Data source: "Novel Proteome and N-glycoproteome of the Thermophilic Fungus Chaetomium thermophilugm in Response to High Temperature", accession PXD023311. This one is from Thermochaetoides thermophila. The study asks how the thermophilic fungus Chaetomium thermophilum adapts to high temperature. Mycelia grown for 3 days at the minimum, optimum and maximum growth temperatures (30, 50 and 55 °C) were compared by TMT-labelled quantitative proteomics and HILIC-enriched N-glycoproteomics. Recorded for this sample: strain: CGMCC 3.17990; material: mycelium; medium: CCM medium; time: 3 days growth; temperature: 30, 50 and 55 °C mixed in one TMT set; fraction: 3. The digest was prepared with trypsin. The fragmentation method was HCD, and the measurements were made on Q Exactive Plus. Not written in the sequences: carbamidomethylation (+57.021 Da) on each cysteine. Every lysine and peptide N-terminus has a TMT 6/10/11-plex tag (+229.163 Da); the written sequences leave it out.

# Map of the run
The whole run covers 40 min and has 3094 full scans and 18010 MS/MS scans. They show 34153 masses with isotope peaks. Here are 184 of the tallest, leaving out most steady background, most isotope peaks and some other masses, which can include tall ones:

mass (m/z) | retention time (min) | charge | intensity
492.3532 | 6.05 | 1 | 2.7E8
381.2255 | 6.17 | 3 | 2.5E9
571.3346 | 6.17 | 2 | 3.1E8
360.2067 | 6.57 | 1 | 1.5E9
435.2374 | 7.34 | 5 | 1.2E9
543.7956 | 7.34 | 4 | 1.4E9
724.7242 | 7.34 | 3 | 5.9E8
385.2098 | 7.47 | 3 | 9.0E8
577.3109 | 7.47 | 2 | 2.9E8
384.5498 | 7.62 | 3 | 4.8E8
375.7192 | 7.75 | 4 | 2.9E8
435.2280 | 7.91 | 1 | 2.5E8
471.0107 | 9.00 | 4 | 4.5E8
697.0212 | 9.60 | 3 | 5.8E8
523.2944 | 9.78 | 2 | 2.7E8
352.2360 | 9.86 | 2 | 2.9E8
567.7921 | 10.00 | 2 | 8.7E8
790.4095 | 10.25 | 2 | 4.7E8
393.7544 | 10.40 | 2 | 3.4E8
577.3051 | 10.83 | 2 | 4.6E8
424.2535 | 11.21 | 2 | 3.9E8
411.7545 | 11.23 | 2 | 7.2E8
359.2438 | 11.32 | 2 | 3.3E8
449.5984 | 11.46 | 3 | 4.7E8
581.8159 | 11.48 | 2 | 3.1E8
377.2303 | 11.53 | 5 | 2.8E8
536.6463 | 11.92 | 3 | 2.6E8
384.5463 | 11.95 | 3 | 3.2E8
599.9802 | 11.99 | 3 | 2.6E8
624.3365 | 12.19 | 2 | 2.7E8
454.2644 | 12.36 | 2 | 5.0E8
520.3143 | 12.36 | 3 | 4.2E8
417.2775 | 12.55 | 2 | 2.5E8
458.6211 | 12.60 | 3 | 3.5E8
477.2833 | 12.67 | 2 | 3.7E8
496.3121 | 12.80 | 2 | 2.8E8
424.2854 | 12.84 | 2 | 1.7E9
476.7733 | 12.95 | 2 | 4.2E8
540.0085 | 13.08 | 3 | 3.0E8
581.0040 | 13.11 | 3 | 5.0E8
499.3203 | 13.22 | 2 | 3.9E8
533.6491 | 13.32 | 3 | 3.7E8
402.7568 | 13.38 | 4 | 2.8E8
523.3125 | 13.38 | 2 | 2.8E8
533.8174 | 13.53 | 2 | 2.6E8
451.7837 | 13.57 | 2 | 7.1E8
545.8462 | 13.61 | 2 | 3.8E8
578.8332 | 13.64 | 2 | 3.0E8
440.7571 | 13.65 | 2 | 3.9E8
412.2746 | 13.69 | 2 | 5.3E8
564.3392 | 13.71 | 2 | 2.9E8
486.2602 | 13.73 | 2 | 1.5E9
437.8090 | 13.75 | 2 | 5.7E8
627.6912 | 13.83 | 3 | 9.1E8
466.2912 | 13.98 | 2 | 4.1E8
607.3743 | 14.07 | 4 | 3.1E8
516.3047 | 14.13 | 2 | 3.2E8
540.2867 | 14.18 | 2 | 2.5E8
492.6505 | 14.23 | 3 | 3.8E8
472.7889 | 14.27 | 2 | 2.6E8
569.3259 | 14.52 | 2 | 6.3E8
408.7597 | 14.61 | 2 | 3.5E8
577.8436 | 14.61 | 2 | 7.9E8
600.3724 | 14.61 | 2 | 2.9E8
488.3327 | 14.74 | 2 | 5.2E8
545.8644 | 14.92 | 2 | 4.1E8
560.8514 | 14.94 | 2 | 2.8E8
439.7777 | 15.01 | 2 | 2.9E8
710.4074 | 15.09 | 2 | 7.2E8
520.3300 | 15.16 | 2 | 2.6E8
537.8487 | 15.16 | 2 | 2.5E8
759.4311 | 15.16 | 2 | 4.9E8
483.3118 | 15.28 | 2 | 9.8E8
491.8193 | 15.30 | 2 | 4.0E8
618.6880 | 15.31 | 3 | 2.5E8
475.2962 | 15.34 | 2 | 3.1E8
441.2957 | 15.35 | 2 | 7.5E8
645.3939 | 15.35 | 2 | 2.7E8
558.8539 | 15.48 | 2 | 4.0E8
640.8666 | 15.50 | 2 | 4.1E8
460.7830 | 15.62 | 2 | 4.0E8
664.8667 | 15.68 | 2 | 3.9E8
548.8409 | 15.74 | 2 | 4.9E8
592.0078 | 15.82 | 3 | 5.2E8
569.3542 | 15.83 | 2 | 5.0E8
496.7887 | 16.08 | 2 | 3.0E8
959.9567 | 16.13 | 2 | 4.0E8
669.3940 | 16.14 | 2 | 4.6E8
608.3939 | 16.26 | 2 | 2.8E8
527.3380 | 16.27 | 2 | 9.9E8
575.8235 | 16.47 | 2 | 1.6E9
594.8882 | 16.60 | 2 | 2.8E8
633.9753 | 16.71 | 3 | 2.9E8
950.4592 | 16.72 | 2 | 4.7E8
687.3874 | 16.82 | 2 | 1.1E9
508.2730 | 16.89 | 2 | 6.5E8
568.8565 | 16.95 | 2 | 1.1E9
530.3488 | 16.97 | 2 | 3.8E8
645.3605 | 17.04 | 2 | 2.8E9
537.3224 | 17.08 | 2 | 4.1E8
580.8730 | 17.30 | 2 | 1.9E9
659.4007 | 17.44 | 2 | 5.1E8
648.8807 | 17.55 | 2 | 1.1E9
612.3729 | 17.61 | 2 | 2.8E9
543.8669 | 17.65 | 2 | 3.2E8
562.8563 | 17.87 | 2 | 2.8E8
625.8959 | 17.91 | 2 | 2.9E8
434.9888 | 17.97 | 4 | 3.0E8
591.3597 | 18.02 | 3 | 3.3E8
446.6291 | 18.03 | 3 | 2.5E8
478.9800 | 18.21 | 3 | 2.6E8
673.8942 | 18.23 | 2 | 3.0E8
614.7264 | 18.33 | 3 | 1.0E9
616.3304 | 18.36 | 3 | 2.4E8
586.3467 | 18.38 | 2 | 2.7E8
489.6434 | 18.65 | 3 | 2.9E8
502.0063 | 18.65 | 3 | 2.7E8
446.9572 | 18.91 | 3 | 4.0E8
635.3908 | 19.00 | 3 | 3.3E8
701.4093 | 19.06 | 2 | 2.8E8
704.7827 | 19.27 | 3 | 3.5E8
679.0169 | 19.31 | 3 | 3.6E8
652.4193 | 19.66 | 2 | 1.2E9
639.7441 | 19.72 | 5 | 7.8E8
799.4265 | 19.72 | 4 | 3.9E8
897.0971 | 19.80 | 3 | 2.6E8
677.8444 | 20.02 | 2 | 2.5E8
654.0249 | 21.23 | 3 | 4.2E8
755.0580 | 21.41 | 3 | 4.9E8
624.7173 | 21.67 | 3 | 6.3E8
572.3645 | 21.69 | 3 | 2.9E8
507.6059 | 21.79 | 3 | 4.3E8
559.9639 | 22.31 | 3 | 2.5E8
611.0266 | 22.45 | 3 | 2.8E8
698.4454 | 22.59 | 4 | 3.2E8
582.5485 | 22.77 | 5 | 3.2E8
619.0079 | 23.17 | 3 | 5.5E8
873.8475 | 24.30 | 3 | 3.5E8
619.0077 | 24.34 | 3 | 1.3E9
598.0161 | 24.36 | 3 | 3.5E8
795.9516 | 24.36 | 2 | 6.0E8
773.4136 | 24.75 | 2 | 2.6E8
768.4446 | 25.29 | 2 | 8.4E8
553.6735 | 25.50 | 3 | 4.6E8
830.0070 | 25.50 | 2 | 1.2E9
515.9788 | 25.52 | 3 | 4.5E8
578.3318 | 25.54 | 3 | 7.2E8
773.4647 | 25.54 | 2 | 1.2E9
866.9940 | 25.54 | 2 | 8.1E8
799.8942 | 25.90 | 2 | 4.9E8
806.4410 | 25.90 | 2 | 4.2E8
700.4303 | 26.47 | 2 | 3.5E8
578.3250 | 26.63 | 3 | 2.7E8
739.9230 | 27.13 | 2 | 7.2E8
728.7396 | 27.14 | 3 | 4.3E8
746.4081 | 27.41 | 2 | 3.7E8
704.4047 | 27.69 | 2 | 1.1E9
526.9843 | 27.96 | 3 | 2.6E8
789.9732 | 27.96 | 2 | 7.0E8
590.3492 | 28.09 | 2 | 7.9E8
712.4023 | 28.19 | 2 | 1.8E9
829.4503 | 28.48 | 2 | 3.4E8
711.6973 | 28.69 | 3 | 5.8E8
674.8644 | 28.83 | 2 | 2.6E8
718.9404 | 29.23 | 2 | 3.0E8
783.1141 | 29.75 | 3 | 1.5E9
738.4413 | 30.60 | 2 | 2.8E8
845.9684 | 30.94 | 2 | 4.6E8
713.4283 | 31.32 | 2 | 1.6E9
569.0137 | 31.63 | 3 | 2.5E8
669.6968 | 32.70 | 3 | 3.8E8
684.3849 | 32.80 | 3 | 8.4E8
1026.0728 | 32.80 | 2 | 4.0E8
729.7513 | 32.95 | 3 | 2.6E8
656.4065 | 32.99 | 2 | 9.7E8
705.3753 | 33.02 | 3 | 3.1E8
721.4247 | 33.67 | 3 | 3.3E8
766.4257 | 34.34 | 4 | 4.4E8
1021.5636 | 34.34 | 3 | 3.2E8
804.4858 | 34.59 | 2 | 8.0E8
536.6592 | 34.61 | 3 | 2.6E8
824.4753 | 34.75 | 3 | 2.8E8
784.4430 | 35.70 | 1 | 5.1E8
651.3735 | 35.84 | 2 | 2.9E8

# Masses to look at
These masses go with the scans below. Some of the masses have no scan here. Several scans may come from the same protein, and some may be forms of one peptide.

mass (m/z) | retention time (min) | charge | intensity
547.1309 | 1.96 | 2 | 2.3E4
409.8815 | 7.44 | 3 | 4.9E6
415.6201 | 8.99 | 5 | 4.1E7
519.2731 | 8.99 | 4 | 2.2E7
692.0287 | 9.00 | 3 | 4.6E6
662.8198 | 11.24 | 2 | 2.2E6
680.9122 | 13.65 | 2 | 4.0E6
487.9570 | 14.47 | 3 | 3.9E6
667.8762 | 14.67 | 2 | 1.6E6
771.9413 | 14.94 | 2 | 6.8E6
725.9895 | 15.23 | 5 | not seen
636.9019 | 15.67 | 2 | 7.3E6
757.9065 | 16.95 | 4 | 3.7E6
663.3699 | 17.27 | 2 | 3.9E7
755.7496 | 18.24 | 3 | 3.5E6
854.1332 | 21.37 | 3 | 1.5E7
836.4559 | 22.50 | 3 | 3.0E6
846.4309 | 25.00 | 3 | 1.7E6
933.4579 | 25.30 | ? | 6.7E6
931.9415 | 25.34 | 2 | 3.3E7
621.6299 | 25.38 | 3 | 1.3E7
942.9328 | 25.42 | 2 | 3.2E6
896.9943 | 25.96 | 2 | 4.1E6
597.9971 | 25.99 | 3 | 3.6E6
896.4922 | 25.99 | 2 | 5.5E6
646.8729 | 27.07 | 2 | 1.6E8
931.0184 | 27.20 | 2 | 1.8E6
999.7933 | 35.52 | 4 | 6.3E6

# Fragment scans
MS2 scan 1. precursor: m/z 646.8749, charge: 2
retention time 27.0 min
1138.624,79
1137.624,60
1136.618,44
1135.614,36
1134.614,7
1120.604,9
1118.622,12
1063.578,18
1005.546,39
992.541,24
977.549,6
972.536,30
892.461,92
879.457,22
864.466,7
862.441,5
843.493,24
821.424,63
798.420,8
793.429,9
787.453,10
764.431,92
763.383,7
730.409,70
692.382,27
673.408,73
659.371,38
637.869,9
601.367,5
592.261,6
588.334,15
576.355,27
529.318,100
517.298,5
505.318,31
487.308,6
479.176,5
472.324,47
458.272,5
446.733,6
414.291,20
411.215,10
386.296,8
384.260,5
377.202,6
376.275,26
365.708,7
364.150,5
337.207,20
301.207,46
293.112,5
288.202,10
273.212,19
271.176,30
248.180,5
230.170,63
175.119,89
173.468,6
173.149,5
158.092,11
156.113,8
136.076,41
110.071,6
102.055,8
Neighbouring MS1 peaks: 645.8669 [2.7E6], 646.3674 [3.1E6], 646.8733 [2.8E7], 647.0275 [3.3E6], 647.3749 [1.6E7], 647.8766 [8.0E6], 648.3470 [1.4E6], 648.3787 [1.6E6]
Interpreted peaks:
102.055 → imm. E
136.076 → imm. Y
158.092 → y1-NH3
175.119 → y1
230.170 → cleaved tag
271.176 → y2-NH3
273.212 → a1
288.202 → y2
293.112 → internal YE
301.207 → b1
364.150 → internal YEA
384.260 → y3-NH3
386.296 → a2
414.291 → b2
472.324 → y4
479.176 → internal DYEA
529.318 → b3
601.367 → y5
637.869 → parent-H2O++
692.382 → b4
764.431 → y6
793.429 → a5
821.424 → b5
864.466 → a6
879.457 → y7
892.461 → b6
977.549 → a7
992.541 → y8
1005.546 → b7
1118.622 → b8
Candidate peptides:
- AIDYEAILR: 0.99
Protein: Xaa-Pro aminopeptidase (CTHT_0021370, G0S3I4, Chaetomium thermophilum)

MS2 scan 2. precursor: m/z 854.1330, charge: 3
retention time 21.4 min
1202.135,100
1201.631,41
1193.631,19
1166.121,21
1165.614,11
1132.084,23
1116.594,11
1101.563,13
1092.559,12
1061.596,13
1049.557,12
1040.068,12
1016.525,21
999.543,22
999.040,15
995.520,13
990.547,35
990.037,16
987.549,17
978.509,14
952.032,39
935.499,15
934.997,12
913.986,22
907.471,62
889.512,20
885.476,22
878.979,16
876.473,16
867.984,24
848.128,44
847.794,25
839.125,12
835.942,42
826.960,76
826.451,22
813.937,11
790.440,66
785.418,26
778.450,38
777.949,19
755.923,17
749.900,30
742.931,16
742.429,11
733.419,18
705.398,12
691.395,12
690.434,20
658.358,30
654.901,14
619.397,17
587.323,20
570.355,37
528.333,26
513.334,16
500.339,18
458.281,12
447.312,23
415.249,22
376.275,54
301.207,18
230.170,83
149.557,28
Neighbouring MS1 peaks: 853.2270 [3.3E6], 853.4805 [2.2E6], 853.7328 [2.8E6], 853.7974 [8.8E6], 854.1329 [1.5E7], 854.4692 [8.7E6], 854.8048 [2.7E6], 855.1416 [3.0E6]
Interpreted peaks:
230.170 → cleaved tag
376.275 → y1
447.312 → y2
458.281 → b2
587.323 → b3
654.901 → y7++
658.358 → b4
705.398 → y4
826.451 → b6
867.984 → y11++
878.979 → b12++
952.032 → y13++
987.549 → y14++
1116.594 → y16++
Candidate peptides:
- VEEAPAPAEEFKVEEAK: 0.90
Protein: Uncharacterized protein (CTHT_0052820, G0SDS5, Chaetomium thermophilum)

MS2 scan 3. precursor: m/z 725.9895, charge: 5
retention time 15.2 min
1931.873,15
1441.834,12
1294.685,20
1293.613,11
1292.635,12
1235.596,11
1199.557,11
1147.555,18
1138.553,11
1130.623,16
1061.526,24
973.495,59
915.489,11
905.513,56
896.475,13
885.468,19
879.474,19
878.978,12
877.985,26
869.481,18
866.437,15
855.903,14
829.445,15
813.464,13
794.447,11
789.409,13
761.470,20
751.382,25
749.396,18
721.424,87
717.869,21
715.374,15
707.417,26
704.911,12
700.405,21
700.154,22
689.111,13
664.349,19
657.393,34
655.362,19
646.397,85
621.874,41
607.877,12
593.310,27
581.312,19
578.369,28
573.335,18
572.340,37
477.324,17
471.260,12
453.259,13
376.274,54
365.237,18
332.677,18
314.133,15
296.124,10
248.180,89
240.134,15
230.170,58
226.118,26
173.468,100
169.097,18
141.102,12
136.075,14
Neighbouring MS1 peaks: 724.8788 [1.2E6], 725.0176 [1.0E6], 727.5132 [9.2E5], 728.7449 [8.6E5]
Interpreted peaks:
230.170 → cleaved tag
240.134 → internal PAA
296.124 → internal PSE-H2O
314.133 → internal PSE
376.274 → y1
453.259 → y6++
477.324 → y2
572.340 → b6++
578.369 → y3
621.874 → b7++
657.393 → b8++
707.417 → y4
721.424 → b9++
813.464 → b11++
877.985 → b12++
905.513 → y6
1130.623 → y8
1441.834 → b9
Candidate peptides:
- AKVEEQVAQPSEPAATEEAAPQPTETTK selected as M+1: 0.90
Protein: Uncharacterized protein (CTHT_0052820, G0SDS5, Chaetomium thermophilum)

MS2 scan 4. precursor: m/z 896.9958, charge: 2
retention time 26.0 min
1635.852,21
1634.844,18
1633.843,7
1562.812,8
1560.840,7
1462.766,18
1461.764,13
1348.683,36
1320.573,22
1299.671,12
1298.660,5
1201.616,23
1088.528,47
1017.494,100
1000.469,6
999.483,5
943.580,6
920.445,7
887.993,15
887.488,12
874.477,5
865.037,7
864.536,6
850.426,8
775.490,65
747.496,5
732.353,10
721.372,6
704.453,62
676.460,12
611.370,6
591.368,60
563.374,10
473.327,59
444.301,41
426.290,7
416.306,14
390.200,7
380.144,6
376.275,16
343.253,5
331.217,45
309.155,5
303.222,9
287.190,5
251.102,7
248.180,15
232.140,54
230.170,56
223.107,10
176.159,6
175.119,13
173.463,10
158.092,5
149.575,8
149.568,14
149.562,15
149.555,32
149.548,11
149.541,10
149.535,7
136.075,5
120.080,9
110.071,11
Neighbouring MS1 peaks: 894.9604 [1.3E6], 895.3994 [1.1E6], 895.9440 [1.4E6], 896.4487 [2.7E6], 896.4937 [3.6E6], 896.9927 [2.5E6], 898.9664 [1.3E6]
Interpreted peaks:
120.080 → imm. F
158.092 → y1-NH3
175.119 → y1
230.170 → cleaved tag
232.140 → y2
303.222 → a1
331.217 → b1
416.306 → a2
426.290 → b2-H2O
444.301 → b2
563.374 → a3
591.368 → b3
676.460 → a4
704.453 → b4
747.496 → a5
775.490 → b5
887.488 → parent-H2O++
887.993 → parent-H2O++ 13C
920.445 → y10
943.580 → b7
999.483 → y11-H2O
1000.469 → y11-NH3
1017.494 → y11
1088.528 → y12
1201.616 → y13
1348.683 → y14
1461.764 → y15
1462.766 → y15 13C
1560.840 → b14
Candidate peptides:
- TIFLAPAASVASSDGR selected as M+1: 0.99
Protein: Uncharacterized protein (CTHT_0005170, G0RY27, Chaetomium thermophilum)

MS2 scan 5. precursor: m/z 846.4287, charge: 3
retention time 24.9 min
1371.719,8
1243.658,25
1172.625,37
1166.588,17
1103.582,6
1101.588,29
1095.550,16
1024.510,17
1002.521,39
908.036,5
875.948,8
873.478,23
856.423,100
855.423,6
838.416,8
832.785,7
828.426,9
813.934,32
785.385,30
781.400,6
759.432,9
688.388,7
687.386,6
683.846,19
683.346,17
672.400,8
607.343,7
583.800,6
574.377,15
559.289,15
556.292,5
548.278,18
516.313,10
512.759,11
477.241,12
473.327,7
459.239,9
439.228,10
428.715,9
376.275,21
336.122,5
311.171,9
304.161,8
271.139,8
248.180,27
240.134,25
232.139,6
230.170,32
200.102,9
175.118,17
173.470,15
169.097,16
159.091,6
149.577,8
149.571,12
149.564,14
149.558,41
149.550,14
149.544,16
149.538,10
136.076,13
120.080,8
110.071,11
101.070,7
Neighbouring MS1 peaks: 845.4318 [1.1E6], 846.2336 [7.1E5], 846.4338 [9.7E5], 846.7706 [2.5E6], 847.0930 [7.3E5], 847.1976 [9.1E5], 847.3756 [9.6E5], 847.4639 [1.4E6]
Interpreted peaks:
101.070 → imm. Q
169.097 → internal AP
175.118 → y1
200.102 → internal AQ
230.170 → cleaved tag
240.134 → internal APA
271.139 → internal AAQ
304.161 → y2
311.171 → internal APAA
439.228 → internal PAAAQ
516.313 → y4
559.289 → b3
672.400 → y6
759.432 → y7
785.385 → b5
828.426 → a6
838.416 → b6-H2O
856.423 → b6
873.478 → y8
1002.521 → y9
1024.510 → b8
1095.550 → b9
1101.588 → y10
1166.588 → b10
1172.625 → y11
1243.658 → y12
1371.719 → y13
Candidate peptides:
- AEEPEAPAAAQAAVENSGVLVER: 0.90
Protein: Uncharacterized protein (CTHT_0052820, G0SDS5, Chaetomium thermophilum)

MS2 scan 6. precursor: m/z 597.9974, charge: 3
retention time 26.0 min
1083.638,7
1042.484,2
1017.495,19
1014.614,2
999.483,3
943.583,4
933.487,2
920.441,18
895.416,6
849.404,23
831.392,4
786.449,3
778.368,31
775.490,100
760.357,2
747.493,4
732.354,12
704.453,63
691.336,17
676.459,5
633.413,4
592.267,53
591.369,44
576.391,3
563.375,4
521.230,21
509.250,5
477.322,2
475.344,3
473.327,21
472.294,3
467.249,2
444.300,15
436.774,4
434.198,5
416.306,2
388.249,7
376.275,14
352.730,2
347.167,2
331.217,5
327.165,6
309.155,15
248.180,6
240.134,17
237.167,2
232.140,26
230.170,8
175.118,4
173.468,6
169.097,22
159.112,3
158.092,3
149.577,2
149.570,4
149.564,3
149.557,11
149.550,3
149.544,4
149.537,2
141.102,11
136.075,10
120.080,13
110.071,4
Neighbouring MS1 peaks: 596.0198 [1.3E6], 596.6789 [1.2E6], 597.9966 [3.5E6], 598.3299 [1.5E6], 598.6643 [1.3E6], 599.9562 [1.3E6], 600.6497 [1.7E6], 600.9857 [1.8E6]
Interpreted peaks:
120.080 → imm. F
141.102 → internal AP-CO
158.092 → y1-NH3
169.097 → internal AP
175.118 → y1
230.170 → cleaved tag
232.140 → y2
240.134 → internal APA
327.165 → internal PAAS
331.217 → b1
347.167 → y3
416.306 → a2
434.198 → y4
444.300 → b2
509.250 → y11++
521.230 → y5
563.375 → a3
591.369 → b3
592.267 → y6
676.459 → a4
691.336 → y7
704.453 → b4
747.493 → a5
760.357 → y8-H2O
775.490 → b5
778.368 → y8
831.392 → y9-H2O
849.404 → y9
920.441 → y10
943.583 → b7
999.483 → y11-H2O
1014.614 → b8
1017.495 → y11
1083.638 → b9-H2O
Candidate peptides:
- TIFLAPAASVASSDGR: 0.99
Protein: Uncharacterized protein (CTHT_0005170, G0RY27, Chaetomium thermophilum)

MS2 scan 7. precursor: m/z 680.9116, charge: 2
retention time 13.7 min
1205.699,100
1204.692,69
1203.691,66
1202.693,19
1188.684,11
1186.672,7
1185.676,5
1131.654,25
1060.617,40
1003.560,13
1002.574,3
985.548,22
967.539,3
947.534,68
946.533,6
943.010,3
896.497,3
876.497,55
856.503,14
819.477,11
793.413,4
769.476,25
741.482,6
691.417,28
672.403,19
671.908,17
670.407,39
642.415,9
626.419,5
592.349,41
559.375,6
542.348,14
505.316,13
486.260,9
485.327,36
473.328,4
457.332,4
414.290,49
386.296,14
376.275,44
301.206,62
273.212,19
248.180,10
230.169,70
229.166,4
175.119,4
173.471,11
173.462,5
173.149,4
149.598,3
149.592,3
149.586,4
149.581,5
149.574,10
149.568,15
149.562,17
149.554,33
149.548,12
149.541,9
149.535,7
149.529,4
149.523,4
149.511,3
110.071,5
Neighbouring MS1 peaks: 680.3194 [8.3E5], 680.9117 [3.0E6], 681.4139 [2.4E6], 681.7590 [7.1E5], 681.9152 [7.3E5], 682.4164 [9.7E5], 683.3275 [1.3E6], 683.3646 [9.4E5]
Interpreted peaks:
230.169 → cleaved tag
273.212 → a1
301.206 → b1
376.275 → y1
386.296 → a2
414.290 → b2
457.332 → a3
485.327 → b3
505.316 → y2
542.348 → b4
592.349 → y3
642.415 → a5
670.407 → b5
671.908 → parent-H2O++
672.403 → parent-NH3++
691.417 → y4
741.482 → a6
769.476 → b6
819.477 → y5
856.503 → b7
876.497 → y6
947.534 → y7
967.539 → b8-H2O
985.548 → b8
1060.617 → y8
Candidate peptides:
- AIAGQVSEK: 0.99
Protein: Xaa-Pro aminopeptidase (CTHT_0021370, G0S3I4, Chaetomium thermophilum)

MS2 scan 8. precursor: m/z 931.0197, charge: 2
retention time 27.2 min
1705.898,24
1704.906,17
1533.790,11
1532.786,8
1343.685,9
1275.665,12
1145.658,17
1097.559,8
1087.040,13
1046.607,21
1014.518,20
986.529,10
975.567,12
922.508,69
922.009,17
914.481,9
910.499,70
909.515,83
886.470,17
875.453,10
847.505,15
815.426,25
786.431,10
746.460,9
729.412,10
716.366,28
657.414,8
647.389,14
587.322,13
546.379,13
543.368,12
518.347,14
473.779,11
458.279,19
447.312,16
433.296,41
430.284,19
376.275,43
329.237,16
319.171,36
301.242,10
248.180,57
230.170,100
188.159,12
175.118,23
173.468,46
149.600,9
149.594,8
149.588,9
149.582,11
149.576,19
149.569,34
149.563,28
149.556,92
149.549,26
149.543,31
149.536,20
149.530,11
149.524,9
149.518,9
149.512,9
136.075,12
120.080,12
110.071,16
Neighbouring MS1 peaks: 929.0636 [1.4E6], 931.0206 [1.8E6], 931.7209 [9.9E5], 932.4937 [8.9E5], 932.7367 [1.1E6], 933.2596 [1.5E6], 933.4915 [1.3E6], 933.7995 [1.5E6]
Interpreted peaks:
230.170 → cleaved tag
301.242 → a1
329.237 → b1
376.275 → y1
430.284 → a2
447.312 → y2
458.279 → b2
518.347 → y3
587.322 → b3
647.389 → y4
716.366 → b4
746.460 → y5
815.426 → b5
847.505 → y6
886.470 → b6
922.009 → parent-H2O++
922.508 → parent-NH3++
975.567 → y7
986.529 → a7
1014.518 → b7
1046.607 → y8
1097.559 → b8-H2O
1145.658 → y9
1343.685 → b10
1532.786 → y12
1533.790 → y12 13C
Candidate peptides:
- VEEEVAQTVEAAK: 0.99
Protein: Uncharacterized protein (CTHT_0052820, G0SDS5, Chaetomium thermophilum)

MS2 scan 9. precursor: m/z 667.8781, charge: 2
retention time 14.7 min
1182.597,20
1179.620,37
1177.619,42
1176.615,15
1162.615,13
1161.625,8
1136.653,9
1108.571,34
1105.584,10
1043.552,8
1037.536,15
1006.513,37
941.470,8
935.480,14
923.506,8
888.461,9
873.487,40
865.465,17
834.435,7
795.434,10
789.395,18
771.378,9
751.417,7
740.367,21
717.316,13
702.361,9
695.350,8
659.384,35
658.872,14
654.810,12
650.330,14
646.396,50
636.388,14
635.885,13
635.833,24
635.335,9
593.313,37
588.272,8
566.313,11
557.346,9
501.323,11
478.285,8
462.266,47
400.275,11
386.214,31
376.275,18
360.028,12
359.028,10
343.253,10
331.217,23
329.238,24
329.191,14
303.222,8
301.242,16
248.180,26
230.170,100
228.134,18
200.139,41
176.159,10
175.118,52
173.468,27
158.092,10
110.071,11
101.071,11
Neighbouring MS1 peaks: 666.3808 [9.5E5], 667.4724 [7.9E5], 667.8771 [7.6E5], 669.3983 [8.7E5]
Interpreted peaks:
158.092 → y1-NH3
175.118 → y1
230.170 → cleaved tag
301.242 → a1
329.238 → b1
400.275 → b2
462.266 → y4
501.323 → b3
658.872 → parent-H2O++
834.435 → y8
873.487 → b7
935.480 → y9
1006.513 → y10
1043.552 → b9-H2O
Candidate peptides:
- VATGSLDTSVR: 0.99
Protein: F-box domain-containing protein (CTHT_0069810, G0SHF2, Chaetomium thermophilum)

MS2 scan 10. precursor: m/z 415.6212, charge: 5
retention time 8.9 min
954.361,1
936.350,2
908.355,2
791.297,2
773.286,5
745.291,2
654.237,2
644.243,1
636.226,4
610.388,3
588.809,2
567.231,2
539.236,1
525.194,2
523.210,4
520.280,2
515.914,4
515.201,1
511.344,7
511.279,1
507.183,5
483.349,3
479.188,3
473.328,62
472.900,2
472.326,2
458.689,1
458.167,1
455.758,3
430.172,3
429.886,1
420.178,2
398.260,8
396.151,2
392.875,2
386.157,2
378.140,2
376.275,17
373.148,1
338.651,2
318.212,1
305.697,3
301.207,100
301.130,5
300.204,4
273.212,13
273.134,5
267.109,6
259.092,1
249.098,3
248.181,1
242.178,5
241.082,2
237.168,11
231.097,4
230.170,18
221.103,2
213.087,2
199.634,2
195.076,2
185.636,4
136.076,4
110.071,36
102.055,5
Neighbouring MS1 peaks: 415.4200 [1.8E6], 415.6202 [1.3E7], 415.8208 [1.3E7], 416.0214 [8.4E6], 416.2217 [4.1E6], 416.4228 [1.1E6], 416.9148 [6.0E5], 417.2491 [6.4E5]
Interpreted peaks:
102.055 → imm. E
110.071 → imm. H
136.076 → imm. Y
230.170 → cleaved tag
231.097 → internal EE-CO
237.168 → y2++
241.082 → internal EE-H2O
249.098 → internal EH-H2O
259.092 → internal EE
267.109 → internal EH
273.134 → internal HY-CO
273.212 → a1
301.130 → internal HY
301.207 → b1
305.697 → y3++
376.275 → y1
378.140 → internal EEH-H2O
392.875 → y7+++
396.151 → internal EEH
398.260 → b2
430.172 → internal EHY
455.758 → y5++
473.328 → y2
483.349 → a3
511.279 → y6-H2O++
511.344 → b3
520.280 → y6++
525.194 → internal EEEH
567.231 → internal HEHY
588.809 → y7++
610.388 → y3
Candidate peptides:
- APIEEEHEHYHPK: 0.99
Protein: NADH-ubiquinone oxidoreductase-like protein (CTHT_0016630, G0S2B3, Chaetomium thermophilum)

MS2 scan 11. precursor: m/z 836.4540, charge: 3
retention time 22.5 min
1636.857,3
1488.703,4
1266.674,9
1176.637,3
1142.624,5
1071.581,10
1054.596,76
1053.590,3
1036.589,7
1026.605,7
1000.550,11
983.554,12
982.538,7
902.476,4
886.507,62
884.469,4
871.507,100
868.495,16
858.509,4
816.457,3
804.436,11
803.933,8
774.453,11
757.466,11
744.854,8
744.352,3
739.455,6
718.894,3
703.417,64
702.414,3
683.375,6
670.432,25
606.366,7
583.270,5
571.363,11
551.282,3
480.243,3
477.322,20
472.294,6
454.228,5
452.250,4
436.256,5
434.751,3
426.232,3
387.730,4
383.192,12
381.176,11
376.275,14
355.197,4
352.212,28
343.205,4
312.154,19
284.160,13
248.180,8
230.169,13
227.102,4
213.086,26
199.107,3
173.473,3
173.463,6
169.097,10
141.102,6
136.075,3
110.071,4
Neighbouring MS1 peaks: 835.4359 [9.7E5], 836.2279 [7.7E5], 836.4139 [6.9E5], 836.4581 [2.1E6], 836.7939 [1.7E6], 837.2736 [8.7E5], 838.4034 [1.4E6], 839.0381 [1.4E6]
Interpreted peaks:
141.102 → internal PA-CO
169.097 → internal PA
199.107 → internal EP-CO
213.086 → internal PD
227.102 → internal EP
230.169 → cleaved tag
312.154 → internal PDV
343.205 → y4-H2O++
352.212 → y4++
376.275 → y1
381.176 → internal PAPD
383.192 → internal APDV
387.730 → y5++
436.256 → y6++
454.228 → internal PDVAA
472.294 → b2
477.322 → y2
480.243 → internal PAPDV
551.282 → internal PAPDVA
571.363 → b3
583.270 → internal PDVAAE
606.366 → y3
670.432 → b4
703.417 → y4
739.455 → b5-H2O
757.466 → b5
774.453 → y5
858.509 → a6
868.495 → b6-H2O
871.507 → y6
886.507 → b6
982.538 → y7-H2O
983.554 → b7
1000.550 → y7
1026.605 → a8
1036.589 → b8-H2O
1054.596 → b8
1071.581 → y8
1142.624 → y9
1266.674 → b10
1636.857 → b14
Candidate peptides:
- IEVVSEPAPDVAAEPAPETK: 0.99
Protein: Uncharacterized protein (CTHT_0052820, G0SDS5, Chaetomium thermophilum)

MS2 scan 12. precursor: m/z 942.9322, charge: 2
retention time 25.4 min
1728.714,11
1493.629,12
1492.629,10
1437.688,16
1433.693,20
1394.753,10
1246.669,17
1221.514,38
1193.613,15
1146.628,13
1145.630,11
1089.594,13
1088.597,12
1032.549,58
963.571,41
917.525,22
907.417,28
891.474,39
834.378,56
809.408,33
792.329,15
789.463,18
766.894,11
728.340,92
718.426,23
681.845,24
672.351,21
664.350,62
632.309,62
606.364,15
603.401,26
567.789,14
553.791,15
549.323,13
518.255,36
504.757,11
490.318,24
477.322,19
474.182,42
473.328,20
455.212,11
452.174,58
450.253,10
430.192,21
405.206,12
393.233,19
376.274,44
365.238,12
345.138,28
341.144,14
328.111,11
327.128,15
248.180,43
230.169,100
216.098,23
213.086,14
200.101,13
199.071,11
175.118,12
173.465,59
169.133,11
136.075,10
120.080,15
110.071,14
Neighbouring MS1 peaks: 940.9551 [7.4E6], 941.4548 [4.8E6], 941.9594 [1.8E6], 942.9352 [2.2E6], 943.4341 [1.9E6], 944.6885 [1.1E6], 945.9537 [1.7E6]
Interpreted peaks:
136.075 → imm. Y
200.101 → y2-H2O
230.169 → cleaved tag
365.238 → a1
393.233 → b1
450.253 → b2
452.174 → y4
549.323 → b3
664.350 → b4
891.474 → b6
1221.514 → y11
1433.693 → b11
1492.629 → y14
1493.629 → y14 13C
Candidate peptides:
- YGVDINPVCADPDQA plus a sodium ion in place of a proton (+21.982 Da), site not determined: 0.40
Protein: NADH-ubiquinone oxidoreductase-like protein (CTHT_0016630, G0S2B3, Chaetomium thermophilum), if the peptide is right

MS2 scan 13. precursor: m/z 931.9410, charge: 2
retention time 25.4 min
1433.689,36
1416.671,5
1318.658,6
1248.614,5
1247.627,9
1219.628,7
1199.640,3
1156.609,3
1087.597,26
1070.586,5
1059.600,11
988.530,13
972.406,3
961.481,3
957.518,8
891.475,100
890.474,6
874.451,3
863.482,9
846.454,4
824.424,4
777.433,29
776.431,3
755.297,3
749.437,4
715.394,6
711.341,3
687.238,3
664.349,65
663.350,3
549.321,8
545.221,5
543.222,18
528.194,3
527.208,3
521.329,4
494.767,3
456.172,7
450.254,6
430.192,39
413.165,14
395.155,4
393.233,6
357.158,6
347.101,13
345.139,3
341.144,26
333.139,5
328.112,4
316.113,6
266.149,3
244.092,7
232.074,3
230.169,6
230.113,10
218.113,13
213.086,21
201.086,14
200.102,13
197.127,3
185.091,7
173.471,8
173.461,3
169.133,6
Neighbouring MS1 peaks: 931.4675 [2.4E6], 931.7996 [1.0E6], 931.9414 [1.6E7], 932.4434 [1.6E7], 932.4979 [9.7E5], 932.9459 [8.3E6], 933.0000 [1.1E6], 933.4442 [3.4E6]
Interpreted peaks:
169.133 → internal PV-CO
185.091 → internal DP-CO
197.127 → internal PV
200.102 → y2-H2O
201.086 → y2-NH3
213.086 → internal DP
218.113 → y2
230.169 → cleaved tag
232.074 → internal CA
244.092 → internal DQ
316.113 → y3-NH3
328.112 → internal DPD
333.139 → y3
341.144 → internal PDQ
347.101 → internal CAD
357.158 → internal PVC
393.233 → b1
413.165 → y4-NH3
430.192 → y4
450.254 → b2
456.172 → internal DPDQ
521.329 → a3
527.208 → y5-H2O
528.194 → y5-NH3
543.222 → internal PVCAD
545.221 → y5
549.321 → b3
664.349 → b4
749.437 → a5
777.433 → b5
863.482 → a6
874.451 → b6-NH3
891.475 → b6
972.406 → y9
988.530 → b7
1059.600 → a8
1087.597 → b8
1219.628 → a9
1247.627 → b9
1318.658 → b10
1416.671 → b11-NH3
1433.689 → b11
Candidate peptides:
- YGVDINPVCADPDQA: 0.99
Protein: NADH-ubiquinone oxidoreductase-like protein (CTHT_0016630, G0S2B3, Chaetomium thermophilum)

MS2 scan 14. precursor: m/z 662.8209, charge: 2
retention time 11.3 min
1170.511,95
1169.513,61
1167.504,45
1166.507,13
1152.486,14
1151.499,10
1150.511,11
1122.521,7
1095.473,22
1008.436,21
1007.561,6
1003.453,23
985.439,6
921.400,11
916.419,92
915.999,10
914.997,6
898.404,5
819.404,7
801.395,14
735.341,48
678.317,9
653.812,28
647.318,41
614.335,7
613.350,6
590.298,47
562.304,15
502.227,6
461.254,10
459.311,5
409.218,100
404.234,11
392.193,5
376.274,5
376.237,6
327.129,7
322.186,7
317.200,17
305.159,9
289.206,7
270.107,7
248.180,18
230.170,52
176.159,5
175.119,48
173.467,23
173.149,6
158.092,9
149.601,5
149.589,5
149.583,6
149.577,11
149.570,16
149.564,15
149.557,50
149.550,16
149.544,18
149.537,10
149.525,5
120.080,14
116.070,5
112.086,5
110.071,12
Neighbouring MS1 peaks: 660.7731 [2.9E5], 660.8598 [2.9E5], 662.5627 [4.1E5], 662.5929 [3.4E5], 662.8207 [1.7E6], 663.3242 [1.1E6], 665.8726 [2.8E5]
Interpreted peaks:
112.086 → imm. R-NH3
120.080 → imm. F
158.092 → y1-NH3
175.119 → y1
230.170 → cleaved tag
270.107 → internal PGD
289.206 → a1
305.159 → y2-NH3
317.200 → b1
322.186 → y2
327.129 → internal GPGD
376.237 → a2
392.193 → y3-NH3
404.234 → b2
409.218 → y3
461.254 → b3
562.304 → a4
590.298 → b4
647.318 → b5
653.812 → parent-H2O++
678.317 → y6
735.341 → y7
801.395 → b7
898.404 → b8-H2O
916.419 → b8
921.400 → y9
985.439 → b9-H2O
1003.453 → b9
1008.436 → y10
1122.521 → a10
1150.511 → b10
Candidate peptides:
- SSGEGPGDSFR: 0.99
Protein: Uncharacterized protein (CTHT_0024220, G0S5B5, Chaetomium thermophilum)

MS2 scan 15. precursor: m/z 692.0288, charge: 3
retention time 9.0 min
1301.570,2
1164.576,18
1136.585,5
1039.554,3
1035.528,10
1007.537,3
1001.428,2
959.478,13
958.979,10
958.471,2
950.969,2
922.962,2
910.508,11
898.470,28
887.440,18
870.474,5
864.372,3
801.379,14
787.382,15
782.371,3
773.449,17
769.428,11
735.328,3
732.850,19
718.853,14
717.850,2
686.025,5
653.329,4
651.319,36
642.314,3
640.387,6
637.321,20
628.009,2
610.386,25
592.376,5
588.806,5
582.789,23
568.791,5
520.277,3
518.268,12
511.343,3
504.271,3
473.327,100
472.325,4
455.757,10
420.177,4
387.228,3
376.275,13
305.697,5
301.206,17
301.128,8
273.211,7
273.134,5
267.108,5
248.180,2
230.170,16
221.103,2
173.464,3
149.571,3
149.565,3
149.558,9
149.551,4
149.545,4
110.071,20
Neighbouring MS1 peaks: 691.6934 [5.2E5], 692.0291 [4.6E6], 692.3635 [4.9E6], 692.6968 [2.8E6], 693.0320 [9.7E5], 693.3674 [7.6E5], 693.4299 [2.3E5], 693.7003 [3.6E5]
The same neutral mass as scan 10, at another charge and at about the same time. Recurring here: that scan's b3, y1, y2, y3, y3++, y5++, y6++ and y7++.
Interpreted peaks:
110.071 → imm. H
230.170 → cleaved tag
267.108 → internal EH
273.134 → internal HY-CO
273.211 → a1
301.128 → internal HY
301.206 → b1
305.697 → y3++
376.275 → y1
387.228 → y4++
455.757 → y5++
473.327 → y2
511.343 → b3
518.268 → b7++
520.277 → y6++
582.789 → b8++
588.806 → y7++
592.376 → y3-H2O
610.386 → y3
640.387 → b4
642.314 → b9-H2O++
651.319 → b9++
653.329 → y8++
686.025 → parent-H2O+++
717.850 → y9++
732.850 → b10++
735.328 → internal PIEEEH
769.428 → b5
773.449 → y4
782.371 → y10++
801.379 → b11++
870.474 → a6
887.440 → y12++
898.470 → b6
910.508 → y5
1007.537 → a7
1035.528 → b7
1039.554 → y6
1164.576 → b8
Candidate peptides:
- APIEEEHEHYHPK: 0.99
Protein: NADH-ubiquinone oxidoreductase-like protein (CTHT_0016630, G0S2B3, Chaetomium thermophilum)

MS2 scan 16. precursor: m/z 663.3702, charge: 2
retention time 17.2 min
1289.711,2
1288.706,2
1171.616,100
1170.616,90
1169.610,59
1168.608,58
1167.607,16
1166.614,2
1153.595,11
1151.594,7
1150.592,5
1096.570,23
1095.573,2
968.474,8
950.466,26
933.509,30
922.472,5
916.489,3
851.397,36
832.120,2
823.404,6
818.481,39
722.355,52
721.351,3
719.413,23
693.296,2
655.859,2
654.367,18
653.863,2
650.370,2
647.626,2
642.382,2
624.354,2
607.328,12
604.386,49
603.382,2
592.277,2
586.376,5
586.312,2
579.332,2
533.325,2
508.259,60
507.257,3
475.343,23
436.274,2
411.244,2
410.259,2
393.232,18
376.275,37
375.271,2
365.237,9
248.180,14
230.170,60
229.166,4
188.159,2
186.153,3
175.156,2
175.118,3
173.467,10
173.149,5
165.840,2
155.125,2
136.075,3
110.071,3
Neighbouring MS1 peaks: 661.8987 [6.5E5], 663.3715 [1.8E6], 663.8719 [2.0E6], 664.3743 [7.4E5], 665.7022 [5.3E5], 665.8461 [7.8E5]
Interpreted peaks:
136.075 → imm. Y
230.170 → cleaved tag
365.237 → a1
376.275 → y1
393.232 → b1
475.343 → y2
508.259 → b2
579.332 → a3
586.376 → y3-H2O
604.386 → y3
607.328 → b3
654.367 → parent-H2O++
719.413 → y4
722.355 → b4
818.481 → y5
823.404 → a5
851.397 → b5
916.489 → y6-NH3
922.472 → a6
933.509 → y6
950.466 → b6
Candidate peptides:
- YDVDEVK: 0.99
Protein: Xaa-Pro aminopeptidase (CTHT_0021370, G0S3I4, Chaetomium thermophilum)

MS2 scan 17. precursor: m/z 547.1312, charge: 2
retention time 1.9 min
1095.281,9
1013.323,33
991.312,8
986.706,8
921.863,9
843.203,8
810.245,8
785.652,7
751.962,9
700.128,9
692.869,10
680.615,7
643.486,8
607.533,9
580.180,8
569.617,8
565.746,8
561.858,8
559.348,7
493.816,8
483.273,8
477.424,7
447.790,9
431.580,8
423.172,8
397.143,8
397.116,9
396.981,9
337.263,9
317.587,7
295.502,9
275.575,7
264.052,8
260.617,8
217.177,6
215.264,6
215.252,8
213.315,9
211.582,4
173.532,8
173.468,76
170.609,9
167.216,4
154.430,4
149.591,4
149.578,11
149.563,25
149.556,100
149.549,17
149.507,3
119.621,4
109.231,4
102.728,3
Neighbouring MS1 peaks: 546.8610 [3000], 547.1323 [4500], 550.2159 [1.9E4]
Interpreted peaks: no assignments
Candidate peptides: unassigned

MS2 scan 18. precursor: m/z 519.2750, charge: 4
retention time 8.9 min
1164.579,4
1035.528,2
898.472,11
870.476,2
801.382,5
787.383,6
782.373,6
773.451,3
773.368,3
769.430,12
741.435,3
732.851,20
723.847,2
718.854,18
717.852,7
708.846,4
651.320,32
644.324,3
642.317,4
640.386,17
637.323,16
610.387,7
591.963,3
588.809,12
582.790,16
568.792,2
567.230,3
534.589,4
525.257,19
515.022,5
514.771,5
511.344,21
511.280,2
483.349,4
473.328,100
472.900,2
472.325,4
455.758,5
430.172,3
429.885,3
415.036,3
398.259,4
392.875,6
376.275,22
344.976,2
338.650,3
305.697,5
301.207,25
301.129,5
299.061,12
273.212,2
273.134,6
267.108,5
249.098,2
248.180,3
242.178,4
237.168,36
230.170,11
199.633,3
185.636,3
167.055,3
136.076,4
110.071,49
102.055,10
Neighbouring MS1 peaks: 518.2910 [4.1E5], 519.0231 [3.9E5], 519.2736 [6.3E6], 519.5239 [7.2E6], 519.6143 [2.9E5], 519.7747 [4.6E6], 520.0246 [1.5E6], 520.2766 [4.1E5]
The same neutral mass as scan 10, in a different charge state and at about the same time. Shared peaks include scan 10's y1, y2, y2++, y3, y3++, y5++, y7++ and y7+++.
Interpreted peaks:
102.055 → imm. E
110.071 → imm. H
136.076 → imm. Y
230.170 → cleaved tag
237.168 → y2++
249.098 → internal EH-H2O
267.108 → internal EH
273.134 → internal HY-CO
273.212 → a1
301.129 → internal HY
301.207 → b1
305.697 → y3++
376.275 → y1
392.875 → y7+++
398.259 → b2
430.172 → internal EHY
455.758 → y5++
473.328 → y2
483.349 → a3
511.344 → b3
514.771 → parent-H2O++++
515.022 → parent-NH3++++
534.589 → b11+++
567.230 → internal HEHY
582.790 → b8++
588.809 → y7++
591.963 → y12+++
610.387 → y3
640.386 → b4
642.317 → b9-H2O++
644.324 → y8-H2O++
651.320 → b9++
708.846 → y9-H2O++
717.852 → y9++
723.847 → b10-H2O++
732.851 → b10++
741.435 → a5
769.430 → b5
773.368 → y10-H2O++
773.451 → y4
782.373 → y10++
801.382 → b11++
870.476 → a6
898.472 → b6
1035.528 → b7
1164.579 → b8
Candidate peptides:
- APIEEEHEHYHPK: 0.99
Protein: NADH-ubiquinone oxidoreductase-like protein (CTHT_0016630, G0S2B3, Chaetomium thermophilum)

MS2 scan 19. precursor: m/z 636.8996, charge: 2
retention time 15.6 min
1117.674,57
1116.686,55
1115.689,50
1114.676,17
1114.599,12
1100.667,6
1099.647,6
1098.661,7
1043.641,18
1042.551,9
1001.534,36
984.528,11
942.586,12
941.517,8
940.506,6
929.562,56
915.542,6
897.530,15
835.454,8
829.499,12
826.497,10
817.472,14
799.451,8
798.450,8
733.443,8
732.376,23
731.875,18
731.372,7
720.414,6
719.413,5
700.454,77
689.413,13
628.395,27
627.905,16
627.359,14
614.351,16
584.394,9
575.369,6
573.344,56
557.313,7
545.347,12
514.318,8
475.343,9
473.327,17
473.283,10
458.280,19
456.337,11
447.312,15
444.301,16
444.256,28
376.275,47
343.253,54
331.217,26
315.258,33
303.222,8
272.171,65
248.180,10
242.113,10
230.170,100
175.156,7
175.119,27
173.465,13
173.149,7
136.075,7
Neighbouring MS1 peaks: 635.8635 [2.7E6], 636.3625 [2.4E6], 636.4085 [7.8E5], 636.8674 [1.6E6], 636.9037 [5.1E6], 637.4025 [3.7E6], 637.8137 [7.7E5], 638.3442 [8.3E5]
Interpreted peaks:
230.170 → cleaved tag
303.222 → a1
331.217 → b1
376.275 → y1
444.301 → b2
475.343 → y2
545.347 → a3
573.344 → b3
700.454 → y4
798.450 → b5
799.451 → b5 13C
829.499 → y5
897.530 → b6
942.586 → y6
Candidate peptides:
- TLEPQVK: 0.50
Protein: Uncharacterized protein (CTHT_0052820, G0SDS5, Chaetomium thermophilum), if the peptide is right

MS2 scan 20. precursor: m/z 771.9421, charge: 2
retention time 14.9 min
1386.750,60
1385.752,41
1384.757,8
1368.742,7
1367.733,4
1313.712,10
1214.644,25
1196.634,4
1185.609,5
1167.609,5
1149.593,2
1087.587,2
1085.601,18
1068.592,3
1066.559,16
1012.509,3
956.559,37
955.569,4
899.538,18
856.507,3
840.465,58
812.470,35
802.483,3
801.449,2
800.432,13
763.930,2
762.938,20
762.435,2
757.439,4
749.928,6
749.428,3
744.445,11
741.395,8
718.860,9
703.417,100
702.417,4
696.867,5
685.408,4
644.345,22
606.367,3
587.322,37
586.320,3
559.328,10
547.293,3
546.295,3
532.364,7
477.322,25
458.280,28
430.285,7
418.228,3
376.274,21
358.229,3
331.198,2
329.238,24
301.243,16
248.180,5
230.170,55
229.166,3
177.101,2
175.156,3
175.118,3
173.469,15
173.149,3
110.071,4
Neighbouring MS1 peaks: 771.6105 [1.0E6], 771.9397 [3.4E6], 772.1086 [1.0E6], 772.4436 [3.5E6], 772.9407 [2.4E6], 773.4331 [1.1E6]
Interpreted peaks:
230.170 → cleaved tag
301.243 → a1
329.238 → b1
376.274 → y1
430.285 → a2
458.280 → b2
477.322 → y2
559.328 → a3
587.322 → b3
606.367 → y3
644.345 → b4
685.408 → y4-H2O
703.417 → y4
741.395 → b5
762.938 → parent-H2O++
802.483 → y5
812.470 → a6
840.465 → b6
899.538 → y6
956.559 → y7
1066.559 → b8
1085.601 → y8
1149.593 → b9-H2O
1167.609 → b9
1196.634 → y9-H2O
1214.644 → y9
Candidate peptides:
- VEEGPVPETK: 0.99
Protein: Uncharacterized protein (CTHT_0052820, G0SDS5, Chaetomium thermophilum)

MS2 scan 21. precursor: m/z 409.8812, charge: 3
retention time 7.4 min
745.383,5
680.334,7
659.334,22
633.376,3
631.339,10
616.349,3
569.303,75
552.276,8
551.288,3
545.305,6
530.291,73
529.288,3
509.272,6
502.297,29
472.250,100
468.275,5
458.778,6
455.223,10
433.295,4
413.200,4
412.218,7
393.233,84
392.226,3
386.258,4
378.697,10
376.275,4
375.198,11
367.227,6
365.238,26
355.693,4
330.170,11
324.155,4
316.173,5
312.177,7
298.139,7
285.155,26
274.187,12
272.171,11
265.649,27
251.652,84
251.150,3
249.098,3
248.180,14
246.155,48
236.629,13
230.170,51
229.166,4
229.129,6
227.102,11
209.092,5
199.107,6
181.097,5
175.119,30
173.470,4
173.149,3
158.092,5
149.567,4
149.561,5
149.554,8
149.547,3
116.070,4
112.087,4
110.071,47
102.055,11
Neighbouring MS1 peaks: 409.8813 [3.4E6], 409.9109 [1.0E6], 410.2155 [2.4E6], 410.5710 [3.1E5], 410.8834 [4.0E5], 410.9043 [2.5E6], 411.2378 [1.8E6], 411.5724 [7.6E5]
Interpreted peaks:
102.055 → imm. E
110.071 → imm. H
112.087 → imm. R-NH3
158.092 → y1-NH3
175.119 → y1
199.107 → internal EP-CO
209.092 → internal EP-H2O
227.102 → internal EP
229.129 → y2-NH3
230.170 → cleaved tag
236.629 → y4++
246.155 → y2
265.649 → b2++
285.155 → y5++
298.139 → internal PEA
324.155 → internal EPP
330.170 → b3++
365.238 → a1
375.198 → y3
378.697 → b4++
393.233 → b1
455.223 → y4-NH3
472.250 → y4
502.297 → a2
530.291 → b2
551.288 → y5-H2O
552.276 → y5-NH3
569.303 → y5
631.339 → a3
659.334 → b3
680.334 → y6-H2O
Candidate peptides:
- YHEPPEAR: 0.99
Protein: FHA domain-containing protein (CTHT_0017490, G0S2J9, Chaetomium thermophilum)

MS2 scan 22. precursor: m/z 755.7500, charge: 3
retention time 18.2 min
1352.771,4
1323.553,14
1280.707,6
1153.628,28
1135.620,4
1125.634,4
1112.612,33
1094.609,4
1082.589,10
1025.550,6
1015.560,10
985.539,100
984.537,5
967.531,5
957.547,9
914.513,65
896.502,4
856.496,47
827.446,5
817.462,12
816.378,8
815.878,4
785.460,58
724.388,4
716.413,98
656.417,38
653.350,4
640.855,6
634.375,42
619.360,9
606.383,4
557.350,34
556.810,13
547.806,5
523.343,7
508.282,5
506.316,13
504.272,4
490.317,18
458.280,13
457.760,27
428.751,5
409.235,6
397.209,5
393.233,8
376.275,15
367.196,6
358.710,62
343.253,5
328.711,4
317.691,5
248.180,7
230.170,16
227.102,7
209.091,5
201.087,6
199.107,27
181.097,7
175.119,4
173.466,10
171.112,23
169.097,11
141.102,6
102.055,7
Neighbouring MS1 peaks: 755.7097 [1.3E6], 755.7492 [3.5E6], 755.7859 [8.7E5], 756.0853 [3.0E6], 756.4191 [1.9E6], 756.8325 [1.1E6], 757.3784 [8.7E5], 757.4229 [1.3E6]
Interpreted peaks:
102.055 → imm. E
141.102 → internal PA-CO
169.097 → internal PA
171.112 → internal PT-CO
181.097 → internal PT-H2O
199.107 → internal PT
201.087 → internal EA
209.091 → internal EP-H2O
227.102 → internal EP
230.170 → cleaved tag
358.710 → y4++
367.196 → internal PAPT
376.275 → y1
397.209 → internal PTPT
409.235 → y5++
457.760 → y6++
458.280 → b2
490.317 → y2
508.282 → y7++
547.806 → y8-H2O++
556.810 → y8++
557.350 → b3
619.360 → y3
640.855 → y10++
656.417 → b4
716.413 → y4
785.460 → b5
817.462 → y5
856.496 → b6
896.502 → y6-H2O
914.513 → y6
957.547 → a7
967.531 → b7-H2O
985.539 → b7
1015.560 → y7
1082.589 → b8
1094.609 → y8-H2O
1112.612 → y8
1125.634 → a9
1135.620 → b9-H2O
1153.628 → b9
1280.707 → y10
Candidate peptides:
- EVVVEAEPAPTPTPENK: 0.99
Protein: Uncharacterized protein (CTHT_0052820, G0SDS5, Chaetomium thermophilum)

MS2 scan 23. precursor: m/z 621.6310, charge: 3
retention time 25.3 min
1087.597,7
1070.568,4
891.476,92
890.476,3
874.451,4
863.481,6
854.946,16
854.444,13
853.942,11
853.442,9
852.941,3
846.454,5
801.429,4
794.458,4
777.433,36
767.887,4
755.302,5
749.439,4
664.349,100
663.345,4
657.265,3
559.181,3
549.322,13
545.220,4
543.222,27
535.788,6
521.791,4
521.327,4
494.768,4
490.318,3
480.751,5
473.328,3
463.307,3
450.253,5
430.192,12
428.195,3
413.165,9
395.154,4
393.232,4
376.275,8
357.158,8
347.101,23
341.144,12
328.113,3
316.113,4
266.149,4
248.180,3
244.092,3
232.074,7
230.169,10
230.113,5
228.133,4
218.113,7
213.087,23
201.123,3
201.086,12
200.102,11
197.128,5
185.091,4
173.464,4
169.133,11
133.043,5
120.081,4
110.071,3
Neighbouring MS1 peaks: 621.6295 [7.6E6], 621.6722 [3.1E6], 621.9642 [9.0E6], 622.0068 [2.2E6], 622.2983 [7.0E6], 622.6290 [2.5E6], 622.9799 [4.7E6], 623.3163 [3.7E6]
The same neutral mass as scan 13, in a different charge state and at about the same time. Shared peaks include scan 13's b3, b4, b5, b6, b8, y2, y4 and y5.
Interpreted peaks:
133.043 → imm. C(cam)
169.133 → internal PV-CO
185.091 → internal DP-CO
197.128 → internal PV
200.102 → y2-H2O
201.086 → y2-NH3
213.087 → internal DP
218.113 → y2
228.133 → internal IN
230.169 → cleaved tag
232.074 → internal CA
244.092 → internal DQ
316.113 → y3-NH3
328.113 → internal DPD
341.144 → internal PDQ
347.101 → internal CAD
357.158 → internal PVC
393.232 → b1
413.165 → y4-NH3
428.195 → internal PVCA
430.192 → y4
450.253 → b2
521.327 → a3
543.222 → internal PVCAD
545.220 → y5
549.322 → b3
664.349 → b4
749.439 → a5
777.433 → b5
863.481 → a6
874.451 → b6-NH3
891.476 → b6
1070.568 → b8-NH3
1087.597 → b8
Candidate peptides:
- YGVDINPVCADPDQA: 0.99
Protein: NADH-ubiquinone oxidoreductase-like protein (CTHT_0016630, G0S2B3, Chaetomium thermophilum)

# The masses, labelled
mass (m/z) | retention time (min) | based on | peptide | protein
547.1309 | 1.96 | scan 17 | unknown | -
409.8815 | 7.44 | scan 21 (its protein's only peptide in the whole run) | YHEPPEAR | FHA domain-containing protein (G0S2J9) (rests on one peptide)
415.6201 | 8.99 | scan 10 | APIEEEHEHYHPK | NADH-ubiquinone oxidoreductase-like protein (G0S2B3)
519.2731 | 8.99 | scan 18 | APIEEEHEHYHPK | NADH-ubiquinone oxidoreductase-like protein (G0S2B3)
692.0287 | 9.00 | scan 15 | APIEEEHEHYHPK | NADH-ubiquinone oxidoreductase-like protein (G0S2B3)
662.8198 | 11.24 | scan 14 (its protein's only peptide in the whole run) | SSGEGPGDSFR | Uncharacterized protein (G0S5B5) (rests on one peptide)
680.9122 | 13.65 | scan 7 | AIAGQVSEK | Xaa-Pro aminopeptidase (G0S3I4)
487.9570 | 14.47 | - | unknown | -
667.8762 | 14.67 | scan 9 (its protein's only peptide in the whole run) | VATGSLDTSVR | F-box domain-containing protein (G0SHF2) (rests on one peptide)
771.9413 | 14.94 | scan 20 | VEEGPVPETK | Uncharacterized protein (G0SDS5)
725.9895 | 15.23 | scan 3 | AKVEEQVAQPSEPAATEEAAPQPTETTK selected as M+1 | Uncharacterized protein (G0SDS5)
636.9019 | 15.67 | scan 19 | TLEPQVK (uncertain) | Uncharacterized protein (G0SDS5), if the peptide is right
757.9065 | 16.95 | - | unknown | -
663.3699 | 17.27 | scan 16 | YDVDEVK | Xaa-Pro aminopeptidase (G0S3I4)
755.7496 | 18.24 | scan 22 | EVVVEAEPAPTPTPENK | Uncharacterized protein (G0SDS5)
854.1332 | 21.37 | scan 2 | VEEAPAPAEEFKVEEAK | Uncharacterized protein (G0SDS5)
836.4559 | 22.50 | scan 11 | IEVVSEPAPDVAAEPAPETK | Uncharacterized protein (G0SDS5)
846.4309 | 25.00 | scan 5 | AEEPEAPAAAQAAVENSGVLVER | Uncharacterized protein (G0SDS5)
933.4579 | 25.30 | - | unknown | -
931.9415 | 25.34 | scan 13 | YGVDINPVCADPDQA | NADH-ubiquinone oxidoreductase-like protein (G0S2B3)
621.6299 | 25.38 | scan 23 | YGVDINPVCADPDQA | NADH-ubiquinone oxidoreductase-like protein (G0S2B3)
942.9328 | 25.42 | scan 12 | YGVDINPVCADPDQA with a sodium ion in place of a proton (+21.982 Da); the site is not settled (only a guess) | NADH-ubiquinone oxidoreductase-like protein (G0S2B3), if the peptide is right
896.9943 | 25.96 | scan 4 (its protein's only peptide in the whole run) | TIFLAPAASVASSDGR selected as M+1 | Uncharacterized protein (G0RY27) (rests on one peptide)
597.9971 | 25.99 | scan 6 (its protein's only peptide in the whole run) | TIFLAPAASVASSDGR | Uncharacterized protein (G0RY27) (rests on one peptide)
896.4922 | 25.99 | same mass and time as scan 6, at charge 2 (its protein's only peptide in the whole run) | TIFLAPAASVASSDGR | Uncharacterized protein (G0RY27) (rests on one peptide)
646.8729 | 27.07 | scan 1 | AIDYEAILR | Xaa-Pro aminopeptidase (G0S3I4)
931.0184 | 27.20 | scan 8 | VEEEVAQTVEAAK | Uncharacterized protein (G0SDS5)
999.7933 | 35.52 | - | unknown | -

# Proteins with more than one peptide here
- Scans 1, 7 and 16: 3 peptides of Xaa-Pro aminopeptidase (CTHT_0021370, G0S3I4, Chaetomium thermophilum). These scans cover residues 2-10, 112-118 and 145-153 of its 466 residues.
- Scans 2, 3, 5, 8, 11, 20 and 22: 7 peptides of Uncharacterized protein (CTHT_0052820, G0SDS5, Chaetomium thermophilum). These scans cover residues 1528-1547, 2804-2820, 3025-3034, 4486-4513, 4556-4568, 5817-5839 and 6015-6031 of its 6883 residues. Scan 19 may belong here too.
- Scans 10, 13, 15, 18 and 23: 2 peptides of NADH-ubiquinone oxidoreductase-like protein (CTHT_0016630, G0S2B3, Chaetomium thermophilum). These scans cover residues 2-14 and 185-199 of its 199 residues. Scan 12 may belong here too.